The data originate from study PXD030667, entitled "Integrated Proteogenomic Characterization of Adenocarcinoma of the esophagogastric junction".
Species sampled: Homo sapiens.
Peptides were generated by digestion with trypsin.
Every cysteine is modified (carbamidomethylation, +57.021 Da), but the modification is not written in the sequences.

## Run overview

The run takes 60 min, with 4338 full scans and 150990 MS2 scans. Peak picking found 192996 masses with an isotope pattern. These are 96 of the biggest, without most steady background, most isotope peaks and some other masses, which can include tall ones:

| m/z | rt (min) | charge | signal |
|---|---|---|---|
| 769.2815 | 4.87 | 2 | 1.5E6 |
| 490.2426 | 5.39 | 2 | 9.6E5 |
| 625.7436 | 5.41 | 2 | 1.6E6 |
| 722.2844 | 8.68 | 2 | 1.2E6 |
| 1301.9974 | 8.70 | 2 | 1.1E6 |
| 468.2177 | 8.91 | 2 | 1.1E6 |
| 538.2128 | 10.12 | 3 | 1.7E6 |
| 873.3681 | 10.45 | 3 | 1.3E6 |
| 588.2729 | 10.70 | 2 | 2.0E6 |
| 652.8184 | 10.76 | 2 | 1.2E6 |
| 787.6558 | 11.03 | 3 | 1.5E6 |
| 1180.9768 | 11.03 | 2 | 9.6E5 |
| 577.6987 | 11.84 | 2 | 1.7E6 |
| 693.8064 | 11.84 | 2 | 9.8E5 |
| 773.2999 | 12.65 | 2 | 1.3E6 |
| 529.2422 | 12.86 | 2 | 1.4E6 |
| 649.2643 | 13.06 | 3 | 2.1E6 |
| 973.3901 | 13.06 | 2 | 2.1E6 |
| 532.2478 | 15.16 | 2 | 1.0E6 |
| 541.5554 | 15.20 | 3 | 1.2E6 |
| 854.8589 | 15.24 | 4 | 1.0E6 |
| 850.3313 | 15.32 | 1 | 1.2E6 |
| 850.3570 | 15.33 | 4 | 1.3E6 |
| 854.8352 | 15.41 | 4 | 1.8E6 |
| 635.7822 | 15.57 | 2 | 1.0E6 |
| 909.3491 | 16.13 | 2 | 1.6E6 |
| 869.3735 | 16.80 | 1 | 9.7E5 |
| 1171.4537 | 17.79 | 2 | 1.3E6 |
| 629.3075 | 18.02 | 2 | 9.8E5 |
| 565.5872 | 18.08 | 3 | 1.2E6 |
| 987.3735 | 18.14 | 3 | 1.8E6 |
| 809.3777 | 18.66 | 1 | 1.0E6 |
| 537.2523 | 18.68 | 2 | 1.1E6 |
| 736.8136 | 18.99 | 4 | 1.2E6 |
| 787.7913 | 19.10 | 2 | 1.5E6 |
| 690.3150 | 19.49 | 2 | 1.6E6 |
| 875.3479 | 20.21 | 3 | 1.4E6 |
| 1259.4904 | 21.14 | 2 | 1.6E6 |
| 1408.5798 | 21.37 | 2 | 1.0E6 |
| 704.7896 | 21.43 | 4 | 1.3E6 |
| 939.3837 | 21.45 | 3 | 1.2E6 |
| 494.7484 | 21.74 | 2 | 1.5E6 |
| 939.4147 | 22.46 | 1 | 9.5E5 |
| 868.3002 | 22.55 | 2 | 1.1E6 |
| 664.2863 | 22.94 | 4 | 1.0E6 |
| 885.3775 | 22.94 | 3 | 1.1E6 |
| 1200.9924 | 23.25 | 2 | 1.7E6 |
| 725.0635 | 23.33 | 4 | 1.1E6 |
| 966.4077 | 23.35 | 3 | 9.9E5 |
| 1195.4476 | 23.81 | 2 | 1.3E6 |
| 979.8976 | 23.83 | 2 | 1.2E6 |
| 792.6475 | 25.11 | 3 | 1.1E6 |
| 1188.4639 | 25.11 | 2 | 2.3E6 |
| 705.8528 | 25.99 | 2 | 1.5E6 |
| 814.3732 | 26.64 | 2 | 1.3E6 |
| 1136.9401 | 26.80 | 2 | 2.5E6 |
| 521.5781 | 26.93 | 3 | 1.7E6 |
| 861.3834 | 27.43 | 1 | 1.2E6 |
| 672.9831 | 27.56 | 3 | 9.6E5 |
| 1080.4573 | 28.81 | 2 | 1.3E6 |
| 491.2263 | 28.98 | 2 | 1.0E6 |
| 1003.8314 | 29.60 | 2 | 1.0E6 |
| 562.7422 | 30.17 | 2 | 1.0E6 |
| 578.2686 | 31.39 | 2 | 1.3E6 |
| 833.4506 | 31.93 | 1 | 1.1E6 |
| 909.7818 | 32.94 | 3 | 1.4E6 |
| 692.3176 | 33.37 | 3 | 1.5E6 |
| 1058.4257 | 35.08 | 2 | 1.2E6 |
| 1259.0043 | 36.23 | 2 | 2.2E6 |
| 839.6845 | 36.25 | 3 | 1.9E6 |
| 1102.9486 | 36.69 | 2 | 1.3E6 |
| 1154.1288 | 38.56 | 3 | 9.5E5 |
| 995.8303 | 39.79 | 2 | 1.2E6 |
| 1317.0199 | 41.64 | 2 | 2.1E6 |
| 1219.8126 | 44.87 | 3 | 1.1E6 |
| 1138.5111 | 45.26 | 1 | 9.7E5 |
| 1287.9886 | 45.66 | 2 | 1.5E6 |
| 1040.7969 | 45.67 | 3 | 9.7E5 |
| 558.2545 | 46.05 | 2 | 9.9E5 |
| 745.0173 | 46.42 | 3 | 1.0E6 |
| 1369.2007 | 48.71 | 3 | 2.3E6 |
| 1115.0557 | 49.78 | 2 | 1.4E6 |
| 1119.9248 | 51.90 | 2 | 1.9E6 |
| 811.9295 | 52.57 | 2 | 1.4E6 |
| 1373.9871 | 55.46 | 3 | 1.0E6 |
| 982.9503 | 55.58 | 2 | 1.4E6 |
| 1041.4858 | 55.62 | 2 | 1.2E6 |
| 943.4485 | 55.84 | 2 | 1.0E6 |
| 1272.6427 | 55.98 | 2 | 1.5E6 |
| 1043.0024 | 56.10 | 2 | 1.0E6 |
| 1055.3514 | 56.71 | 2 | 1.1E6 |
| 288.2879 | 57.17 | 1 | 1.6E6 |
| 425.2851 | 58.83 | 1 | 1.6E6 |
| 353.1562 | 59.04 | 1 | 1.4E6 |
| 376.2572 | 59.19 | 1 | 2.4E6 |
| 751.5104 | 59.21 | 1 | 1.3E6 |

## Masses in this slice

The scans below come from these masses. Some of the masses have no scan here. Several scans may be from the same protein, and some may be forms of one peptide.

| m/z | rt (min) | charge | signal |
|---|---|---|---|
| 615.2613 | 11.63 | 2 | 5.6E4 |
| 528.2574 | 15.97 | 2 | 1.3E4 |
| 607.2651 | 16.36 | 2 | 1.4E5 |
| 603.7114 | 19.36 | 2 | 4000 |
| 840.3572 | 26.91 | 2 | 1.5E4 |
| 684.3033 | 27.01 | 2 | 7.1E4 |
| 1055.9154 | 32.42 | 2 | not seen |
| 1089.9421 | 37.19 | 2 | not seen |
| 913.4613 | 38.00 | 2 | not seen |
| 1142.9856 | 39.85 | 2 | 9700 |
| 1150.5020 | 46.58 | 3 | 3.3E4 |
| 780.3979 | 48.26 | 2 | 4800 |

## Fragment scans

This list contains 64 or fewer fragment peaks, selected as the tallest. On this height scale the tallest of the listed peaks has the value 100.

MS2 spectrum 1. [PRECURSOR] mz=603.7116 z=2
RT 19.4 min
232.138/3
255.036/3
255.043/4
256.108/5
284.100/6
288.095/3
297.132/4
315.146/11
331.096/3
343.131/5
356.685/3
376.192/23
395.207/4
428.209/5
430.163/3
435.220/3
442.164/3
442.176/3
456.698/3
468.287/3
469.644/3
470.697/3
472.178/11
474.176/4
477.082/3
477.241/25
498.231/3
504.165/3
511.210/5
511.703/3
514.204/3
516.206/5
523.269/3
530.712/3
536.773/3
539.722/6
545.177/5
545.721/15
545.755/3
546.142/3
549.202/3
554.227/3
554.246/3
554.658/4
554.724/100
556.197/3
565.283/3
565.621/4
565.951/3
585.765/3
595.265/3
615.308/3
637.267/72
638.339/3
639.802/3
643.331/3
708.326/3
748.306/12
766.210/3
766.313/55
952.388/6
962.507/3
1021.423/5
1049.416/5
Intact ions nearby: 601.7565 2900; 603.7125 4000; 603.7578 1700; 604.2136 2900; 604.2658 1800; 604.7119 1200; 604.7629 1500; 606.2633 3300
First choice: SS[+79.9663]WECTGSGR [moderate]; S[+79.9663]SWECTGSGR [very weak]
Peak annotations, taking the likeliest candidate:
mz,ion
554.724,p-H3PO4++
637.267,y6
766.313,y7
477.241,y5
376.192,y4
748.306,y7-H2O
472.178,b4-H3PO4
952.388,y8
1021.423,y9-H3PO4
511.210,y9-H3PO4++
255.036,b2
232.138,y2

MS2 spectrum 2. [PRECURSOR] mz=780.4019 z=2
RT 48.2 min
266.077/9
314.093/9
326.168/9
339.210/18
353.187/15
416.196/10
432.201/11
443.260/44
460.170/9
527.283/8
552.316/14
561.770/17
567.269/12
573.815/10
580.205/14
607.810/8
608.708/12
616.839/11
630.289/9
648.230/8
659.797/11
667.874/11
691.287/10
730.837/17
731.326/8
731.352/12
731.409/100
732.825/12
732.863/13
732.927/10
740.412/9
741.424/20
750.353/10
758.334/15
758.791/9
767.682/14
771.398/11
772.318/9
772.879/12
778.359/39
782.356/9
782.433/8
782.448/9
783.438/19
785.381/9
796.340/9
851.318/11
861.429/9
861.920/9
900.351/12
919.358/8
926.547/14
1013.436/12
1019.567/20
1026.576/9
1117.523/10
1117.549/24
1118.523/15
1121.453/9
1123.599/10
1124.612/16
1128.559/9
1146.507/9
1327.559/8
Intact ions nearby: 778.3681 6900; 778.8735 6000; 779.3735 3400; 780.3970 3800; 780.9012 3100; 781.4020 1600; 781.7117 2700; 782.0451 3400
First choice: RLS[+79.9663]PPFPLEPAQK [strong]
Peak annotations:
mz,ion
731.409,p-H3PO4++
443.260,y4
778.359,b6
1117.549,b9
1019.567,b9-H3PO4
339.210,b3-H3PO4
552.316,int. PPFPL
771.398,p-H2O++
1123.599,y10
1026.576,y9
607.810,b10++
782.433,y7

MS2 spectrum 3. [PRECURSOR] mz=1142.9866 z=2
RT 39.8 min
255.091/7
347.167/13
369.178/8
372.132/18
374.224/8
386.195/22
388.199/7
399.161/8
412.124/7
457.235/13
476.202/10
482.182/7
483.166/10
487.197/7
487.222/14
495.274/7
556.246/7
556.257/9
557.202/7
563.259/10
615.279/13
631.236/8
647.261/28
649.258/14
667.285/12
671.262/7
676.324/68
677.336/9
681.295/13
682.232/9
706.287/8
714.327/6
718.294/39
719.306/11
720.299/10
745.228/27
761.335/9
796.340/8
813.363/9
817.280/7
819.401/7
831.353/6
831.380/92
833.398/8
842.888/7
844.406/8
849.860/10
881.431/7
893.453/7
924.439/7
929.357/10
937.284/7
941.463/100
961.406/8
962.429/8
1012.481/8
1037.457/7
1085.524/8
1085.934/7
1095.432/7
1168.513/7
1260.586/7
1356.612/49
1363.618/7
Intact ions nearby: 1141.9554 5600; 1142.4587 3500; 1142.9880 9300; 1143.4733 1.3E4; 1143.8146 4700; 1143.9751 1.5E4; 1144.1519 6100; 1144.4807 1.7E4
First choice: AFQS[+79.9663]ACALPSCAPPAPSSTER [strong]
Peak annotations:
mz,ion
941.463,y9
831.380,b8-H3PO4
676.324,y6
1356.612,y13
718.294,b7-H3PO4
647.261,b6-H3PO4
745.228,b6
487.222,b5-H3PO4
347.167,b3
929.357,b8
1012.481,y10
961.406,y18-NH3++
844.406,y8
924.439,y9-NH3
1095.432,b10-H2O

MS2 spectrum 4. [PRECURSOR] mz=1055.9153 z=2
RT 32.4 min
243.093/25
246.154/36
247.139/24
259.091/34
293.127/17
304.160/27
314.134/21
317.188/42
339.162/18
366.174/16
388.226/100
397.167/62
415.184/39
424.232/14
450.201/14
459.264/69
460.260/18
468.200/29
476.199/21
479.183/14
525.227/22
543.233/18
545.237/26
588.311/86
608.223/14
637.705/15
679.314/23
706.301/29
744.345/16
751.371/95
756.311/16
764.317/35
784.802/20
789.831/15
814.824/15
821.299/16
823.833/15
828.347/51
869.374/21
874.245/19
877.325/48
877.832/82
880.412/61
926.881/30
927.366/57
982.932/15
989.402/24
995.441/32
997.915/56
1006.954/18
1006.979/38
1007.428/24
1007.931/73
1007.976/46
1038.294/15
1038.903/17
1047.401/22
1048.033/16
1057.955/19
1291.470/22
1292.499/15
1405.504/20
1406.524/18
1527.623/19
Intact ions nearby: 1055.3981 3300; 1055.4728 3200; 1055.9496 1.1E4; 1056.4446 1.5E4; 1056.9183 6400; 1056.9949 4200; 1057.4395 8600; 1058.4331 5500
First choice: EEVGAGYNS[+79.9663]EDEYEAAAAR [very strong]
Peak annotations:
mz,ion
388.226,y4
751.371,y7
588.311,y6
877.832,y16++ isotope
459.264,y5
397.167,b4-H2O
880.412,y8
828.347,y16-H3PO4++
877.325,y16++
317.188,y3
415.184,b4
246.154,y2
764.317,y14-H3PO4++
259.091,b2
995.441,y9
926.881,y17++
706.301,b7
468.200,b5-H2O
525.227,b6-H2O
1291.470,y11
1047.401,p-NH3++
1405.504,y12
784.802,y13++
1527.623,y14-H3PO4
543.233,b6

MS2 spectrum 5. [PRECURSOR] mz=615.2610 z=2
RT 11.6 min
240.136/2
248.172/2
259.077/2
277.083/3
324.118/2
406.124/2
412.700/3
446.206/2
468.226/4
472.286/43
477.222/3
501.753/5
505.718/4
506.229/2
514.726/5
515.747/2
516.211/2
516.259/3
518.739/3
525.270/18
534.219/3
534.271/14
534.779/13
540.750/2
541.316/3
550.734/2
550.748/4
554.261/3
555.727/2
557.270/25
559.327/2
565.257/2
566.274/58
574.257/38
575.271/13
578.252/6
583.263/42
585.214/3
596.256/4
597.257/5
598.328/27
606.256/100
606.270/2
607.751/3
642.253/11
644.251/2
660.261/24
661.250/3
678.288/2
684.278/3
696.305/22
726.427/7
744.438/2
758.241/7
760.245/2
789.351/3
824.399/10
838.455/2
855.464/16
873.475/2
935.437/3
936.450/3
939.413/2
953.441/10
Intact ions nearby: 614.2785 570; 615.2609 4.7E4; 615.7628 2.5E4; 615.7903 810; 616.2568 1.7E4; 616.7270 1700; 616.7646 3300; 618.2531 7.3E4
First choice: EM[+15.9949]EKGS[+79.9663]PSLR [very strong]
Peak annotations:
mz,ion
606.256,p-H2O++
566.274,p-H3PO4++
472.286,y4
583.263,p-CH4SO++
598.328,y6-H3PO4
660.261,b6-H3PO4
696.305,y6
855.464,y8-H3PO4
824.399,y7
953.441,y8
758.241,b6
726.427,y7-H3PO4
501.753,y9-H3PO4++
550.748,y9++
468.226,y8-H2O++
534.219,b4
277.083,b2
412.700,y7++
541.316,y5-H3PO4
477.222,y8++
935.437,y8-H2O
518.739,y9-CH4SO++
516.211,b4-H2O
678.288,y6-H2O
259.077,b2-H2O
506.229,a4
406.124,b3

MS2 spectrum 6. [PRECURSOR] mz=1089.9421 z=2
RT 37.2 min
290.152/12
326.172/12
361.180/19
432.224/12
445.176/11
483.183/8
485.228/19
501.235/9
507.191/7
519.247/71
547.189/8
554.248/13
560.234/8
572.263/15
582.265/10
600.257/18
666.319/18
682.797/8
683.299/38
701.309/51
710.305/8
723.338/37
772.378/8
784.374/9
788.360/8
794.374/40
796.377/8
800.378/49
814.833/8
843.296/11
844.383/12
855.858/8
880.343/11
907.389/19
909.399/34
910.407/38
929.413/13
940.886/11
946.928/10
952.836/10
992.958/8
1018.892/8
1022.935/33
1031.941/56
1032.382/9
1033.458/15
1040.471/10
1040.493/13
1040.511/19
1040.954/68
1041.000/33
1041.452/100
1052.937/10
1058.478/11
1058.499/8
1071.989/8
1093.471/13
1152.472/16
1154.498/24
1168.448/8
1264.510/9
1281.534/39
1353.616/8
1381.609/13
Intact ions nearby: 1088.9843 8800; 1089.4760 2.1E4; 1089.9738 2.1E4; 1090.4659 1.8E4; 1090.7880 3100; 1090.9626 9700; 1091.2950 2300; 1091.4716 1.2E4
First choice: S[+79.9663]LSTGGSEVENEDAGFSAADR [weak]; SLST[+79.9663]GGSEVENEDAGFSAADR [very weak]; SLS[+79.9663]TGGSEVENEDAGFSAADR [very weak]; SLSTGGS[+79.9663]EVENEDAGFSAADR [very weak]
Peak annotations, taking the likeliest candidate:
mz,ion
1041.452,p-H3PO4++ isotope
519.247,y5
1040.954,p-H3PO4++
701.309,b8-H3PO4
800.378,b9-H3PO4
794.374,y8
1281.534,y12
910.407,y9 isotope
723.338,y7
909.399,y9
485.228,b6-H3PO4
361.180,y3
666.319,y6
1152.472,y11
572.263,b7-H3PO4
929.413,b10-H3PO4
432.224,y4
880.343,b9-H2O
940.886,y19-H2O++
1264.510,y12-NH3
501.235,y5-H2O
855.858,y17++

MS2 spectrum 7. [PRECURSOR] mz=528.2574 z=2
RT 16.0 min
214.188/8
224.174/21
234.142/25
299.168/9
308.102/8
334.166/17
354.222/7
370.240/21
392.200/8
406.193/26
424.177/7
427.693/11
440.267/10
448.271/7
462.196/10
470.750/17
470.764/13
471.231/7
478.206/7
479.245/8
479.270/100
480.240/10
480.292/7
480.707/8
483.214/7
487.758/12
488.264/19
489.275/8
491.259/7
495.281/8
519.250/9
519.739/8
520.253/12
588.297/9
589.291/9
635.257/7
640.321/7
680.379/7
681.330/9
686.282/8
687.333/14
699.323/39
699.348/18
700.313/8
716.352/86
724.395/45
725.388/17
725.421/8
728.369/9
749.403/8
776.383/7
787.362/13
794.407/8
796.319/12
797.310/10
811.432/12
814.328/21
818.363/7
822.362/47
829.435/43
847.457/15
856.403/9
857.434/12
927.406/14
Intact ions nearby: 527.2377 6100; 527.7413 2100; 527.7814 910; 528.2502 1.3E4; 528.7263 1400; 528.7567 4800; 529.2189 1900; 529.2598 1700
First choice: KIQS[+79.9663]LGDSK [very strong]
Peak annotations:
mz,ion
479.270,p-H3PO4++
716.352,y7-H3PO4
822.362,b7
724.395,b7-H3PO4
829.435,y8-H3PO4
406.193,y4
234.142,y2
814.328,y7
224.174,b2-H2O
370.240,b3
927.406,y8
796.319,y7-H2O
811.432,b8-H3PO4
797.310,y7-NH3
588.297,y6-H3PO4
519.250,p-H2O++
686.282,y6
214.188,a2
519.739,p-NH3++

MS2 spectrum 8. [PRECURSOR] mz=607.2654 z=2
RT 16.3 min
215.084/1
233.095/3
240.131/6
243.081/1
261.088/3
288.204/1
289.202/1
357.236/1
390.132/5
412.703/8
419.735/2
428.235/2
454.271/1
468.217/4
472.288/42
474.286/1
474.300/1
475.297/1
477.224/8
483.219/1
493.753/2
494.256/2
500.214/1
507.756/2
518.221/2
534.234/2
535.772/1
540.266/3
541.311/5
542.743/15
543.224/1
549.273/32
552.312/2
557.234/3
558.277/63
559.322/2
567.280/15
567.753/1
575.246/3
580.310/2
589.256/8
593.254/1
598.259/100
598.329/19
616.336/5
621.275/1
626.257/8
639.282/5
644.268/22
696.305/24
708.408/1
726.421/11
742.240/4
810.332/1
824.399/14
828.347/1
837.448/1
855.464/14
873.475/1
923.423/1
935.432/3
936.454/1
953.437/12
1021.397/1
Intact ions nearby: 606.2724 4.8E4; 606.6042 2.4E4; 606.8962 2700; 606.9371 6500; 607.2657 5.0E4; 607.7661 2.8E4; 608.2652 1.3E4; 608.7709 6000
Compared with scan 5, the neutral mass is about 15.99 Da lighter. The peaks in common include scan 5's y4, y6, y7, y7++, y8 and y8++. Shifted by that mass, divided by the ion's charge: scan 5's b2 to 261.088, b3 to 390.132, b4 to 518.221, b6 to 742.240, y9++ to 542.743.
First choice: EMEKGS[+79.9663]PSLR [very strong]
Peak annotations:
mz,ion
598.259,p-H2O++
558.277,p-H3PO4++
472.288,y4
696.305,y6
644.268,b6-H3PO4
598.329,y6-H3PO4
542.743,y9++
855.464,y8-H3PO4
824.399,y7
953.437,y8
726.421,y7-H3PO4
412.703,y7++
477.224,y8++
541.311,y5-H3PO4
390.132,b3
639.282,y5
468.217,y8-H2O++
742.240,b6
261.088,b2
233.095,a2
575.246,b5
935.432,y8-H2O
557.234,b5-H2O
534.234,y9-NH3++
428.235,y8-H3PO4++
518.221,b4
493.753,y9-H3PO4++
288.204,y2
500.214,b4-H2O
454.271,y4-H2O
828.347,b8-H3PO4
243.081,b2-H2O
621.275,y5-H2O
1021.397,b9-H2O

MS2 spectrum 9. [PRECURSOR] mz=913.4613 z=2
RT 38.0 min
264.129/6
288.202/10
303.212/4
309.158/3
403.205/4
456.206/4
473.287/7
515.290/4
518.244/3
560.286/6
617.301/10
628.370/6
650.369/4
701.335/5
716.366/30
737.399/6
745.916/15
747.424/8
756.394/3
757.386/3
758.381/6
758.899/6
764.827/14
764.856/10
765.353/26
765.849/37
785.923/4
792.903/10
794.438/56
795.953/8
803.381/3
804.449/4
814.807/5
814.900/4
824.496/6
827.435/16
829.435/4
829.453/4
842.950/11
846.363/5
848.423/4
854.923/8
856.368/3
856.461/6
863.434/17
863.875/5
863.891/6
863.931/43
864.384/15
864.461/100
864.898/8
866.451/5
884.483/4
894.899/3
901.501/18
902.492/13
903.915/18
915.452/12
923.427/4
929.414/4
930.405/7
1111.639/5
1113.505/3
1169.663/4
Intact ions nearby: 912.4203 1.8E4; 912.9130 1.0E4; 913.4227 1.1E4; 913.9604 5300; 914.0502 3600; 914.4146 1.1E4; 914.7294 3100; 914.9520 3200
First choice: AS[+79.9663]PPPQGPLPGPPGALHR [strong]
Peak annotations:
mz,ion
864.461,p-H3PO4++
794.438,y16++
901.501,y9
827.435,b9-H3PO4
745.916,y15++
617.301,b7-H3PO4
747.424,y7
737.399,y15-NH3++
560.286,b6-H3PO4
1111.639,y11
804.449,y8
650.369,y6
884.483,y9-NH3
785.923,y16-NH3++
309.158,int. GPPG

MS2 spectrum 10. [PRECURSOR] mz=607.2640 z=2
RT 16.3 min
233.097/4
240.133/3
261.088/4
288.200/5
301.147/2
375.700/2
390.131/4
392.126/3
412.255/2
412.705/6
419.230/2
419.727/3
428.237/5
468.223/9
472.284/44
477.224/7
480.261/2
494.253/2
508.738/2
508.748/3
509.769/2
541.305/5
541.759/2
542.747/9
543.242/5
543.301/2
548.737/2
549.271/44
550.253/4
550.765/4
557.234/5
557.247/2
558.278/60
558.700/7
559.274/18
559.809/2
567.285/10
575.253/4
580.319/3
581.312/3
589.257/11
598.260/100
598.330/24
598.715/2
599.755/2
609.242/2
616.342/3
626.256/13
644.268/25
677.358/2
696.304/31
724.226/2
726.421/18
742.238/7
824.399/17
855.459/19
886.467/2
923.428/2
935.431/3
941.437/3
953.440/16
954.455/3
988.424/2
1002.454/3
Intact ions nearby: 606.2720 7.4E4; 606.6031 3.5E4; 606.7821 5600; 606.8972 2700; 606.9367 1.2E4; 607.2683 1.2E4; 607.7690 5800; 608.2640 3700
Same precursor as scan 8 and at about the same time. The peaks in common include scan 8's y2, y4, y6, y7, y7++, y8, y8++ and y9++.
First choice: EMEKGS[+79.9663]PSLR [very strong]
Peak annotations:
mz,ion
598.260,p-H2O++
558.278,p-H3PO4++
472.284,y4
696.304,y6
644.268,b6-H3PO4
598.330,y6-H3PO4
855.459,y8-H3PO4
726.421,y7-H3PO4
824.399,y7
953.440,y8
468.223,y8-H2O++
542.747,y9++
477.224,y8++
742.238,b6
412.705,y7++
541.305,y5-H3PO4
428.237,y8-H3PO4++
557.234,b5-H2O
288.200,y2
261.088,b2
575.253,b5
390.131,b3
233.097,a2
941.437,b9-H3PO4
935.431,y8-H2O
724.226,b6-H2O

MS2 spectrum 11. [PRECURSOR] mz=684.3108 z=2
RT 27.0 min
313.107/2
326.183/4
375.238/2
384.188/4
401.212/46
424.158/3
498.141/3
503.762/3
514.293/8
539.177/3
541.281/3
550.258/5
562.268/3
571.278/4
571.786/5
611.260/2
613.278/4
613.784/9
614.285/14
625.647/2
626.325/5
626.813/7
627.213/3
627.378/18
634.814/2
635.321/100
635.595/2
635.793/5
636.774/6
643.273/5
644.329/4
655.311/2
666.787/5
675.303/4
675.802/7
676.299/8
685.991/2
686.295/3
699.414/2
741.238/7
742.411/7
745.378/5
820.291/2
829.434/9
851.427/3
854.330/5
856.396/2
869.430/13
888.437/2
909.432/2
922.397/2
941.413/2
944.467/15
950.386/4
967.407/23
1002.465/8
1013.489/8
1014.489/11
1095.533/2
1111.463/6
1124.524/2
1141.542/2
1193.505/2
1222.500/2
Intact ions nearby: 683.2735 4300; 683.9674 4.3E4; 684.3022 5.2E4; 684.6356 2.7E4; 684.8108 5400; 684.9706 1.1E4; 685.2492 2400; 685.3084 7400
First choice: KQS[+79.9663]DSDLIPER [very strong]
Peak annotations:
mz,ion
635.321,p-H3PO4++
401.212,y3
967.407,b8
627.378,y5
944.467,y8
869.430,b8-H3PO4
829.434,y7
676.299,p-NH3++ isotope
1013.489,y9-H3PO4
514.293,y4
741.238,b6
742.411,y6
675.802,p-NH3++
1111.463,y9
854.330,b7
643.273,b6-H3PO4
384.188,y3-NH3
950.386,b8-NH3
571.278,y10-H3PO4++
326.183,b3-H3PO4
675.303,p-H2O++
539.177,b4
424.158,b3
611.260,y10-H2O++
1141.542,y10-H3PO4
1222.500,y10-NH3
1095.533,b10-H3PO4
1193.505,b10

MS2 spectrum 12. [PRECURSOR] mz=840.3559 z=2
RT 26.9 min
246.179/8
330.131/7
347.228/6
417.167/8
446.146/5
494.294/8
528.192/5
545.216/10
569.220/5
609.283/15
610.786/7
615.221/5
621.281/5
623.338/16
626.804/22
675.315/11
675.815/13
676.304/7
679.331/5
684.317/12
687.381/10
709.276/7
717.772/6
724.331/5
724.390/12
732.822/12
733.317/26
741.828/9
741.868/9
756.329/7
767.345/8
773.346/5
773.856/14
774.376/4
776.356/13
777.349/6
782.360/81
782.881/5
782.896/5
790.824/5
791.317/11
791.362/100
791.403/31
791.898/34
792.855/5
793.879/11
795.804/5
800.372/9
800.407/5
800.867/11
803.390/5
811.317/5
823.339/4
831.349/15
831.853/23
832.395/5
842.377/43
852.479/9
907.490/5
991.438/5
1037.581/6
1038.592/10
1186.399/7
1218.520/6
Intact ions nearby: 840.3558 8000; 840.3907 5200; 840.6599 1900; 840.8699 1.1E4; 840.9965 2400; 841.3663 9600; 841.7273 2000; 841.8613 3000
First choice: VDDSS[+79.9663]EDKTEFTVK [moderate]; VDDS[+79.9663]SEDKTEFTVK [very weak]
Peak annotations, taking the likeliest candidate:
mz,ion
791.362,p-H3PO4++
733.317,y12++
831.853,p-NH3++
626.804,y11-H3PO4++
623.338,y5
831.349,p-H2O++
684.317,y12-H3PO4++
724.390,y6
741.828,y13-H3PO4++
852.479,y7
246.179,y2
494.294,y4
417.167,b4
1186.399,b10
330.131,b3
717.772,b12++
347.228,y3
615.221,b6-H3PO4
790.824,y13++

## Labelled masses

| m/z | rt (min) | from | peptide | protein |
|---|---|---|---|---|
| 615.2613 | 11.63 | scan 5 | EM[+15.9949]EKGS[+79.9663]PSLR | TBC1D14 |
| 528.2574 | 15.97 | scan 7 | KIQS[+79.9663]LGDSK | AARS1 |
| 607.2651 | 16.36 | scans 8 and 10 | EMEKGS[+79.9663]PSLR | TBC1D14 |
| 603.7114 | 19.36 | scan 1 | SS[+79.9663]WECTGSGR (site uncertain) | EXPH5 |
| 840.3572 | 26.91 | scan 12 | VDDSS[+79.9663]EDKTEFTVK (site uncertain) | AARS1 |
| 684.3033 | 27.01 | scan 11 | KQS[+79.9663]DSDLIPER | TBC1D14 |
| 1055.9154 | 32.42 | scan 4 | EEVGAGYNS[+79.9663]EDEYEAAAAR | OTUD5 |
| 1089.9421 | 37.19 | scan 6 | S[+79.9663]LSTGGSEVENEDAGFSAADR (site uncertain) | TBC1D14 |
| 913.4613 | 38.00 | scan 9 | AS[+79.9663]PPPQGPLPGPPGALHR | OTUD5 |
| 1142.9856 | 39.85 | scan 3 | AFQS[+79.9663]ACALPSCAPPAPSSTER | TBC1D14 |
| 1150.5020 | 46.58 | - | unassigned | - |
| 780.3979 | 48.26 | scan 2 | RLS[+79.9663]PPFPLEPAQK | EXPH5 |

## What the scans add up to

- Scans 1 and 2: 2 peptides of Exophilin-5 (EXPH5, Q8NEV8). These scans cover residues 1443-1452 and 1751-1763 of its 1989 residues.
- Scans 3, 5, 6, 8, 10 and 11: 4 peptides of TBC1 domain family member 14 (TBC1D14, Q9P2M4). These scans cover residues 89-120, 439-459 and 683-692 of its 693 residues.
- Scans 4 and 9: 2 peptides of OTU domain-containing protein 5 (OTUD5, Q96G74). These scans cover residues 63-80 and 169-187 of its 571 residues.
- Scans 7 and 12: 2 peptides of Alanine--tRNA ligase, cytoplasmic (AARS1, P49588). These scans cover residues 396-404 and 551-564 of its 968 residues.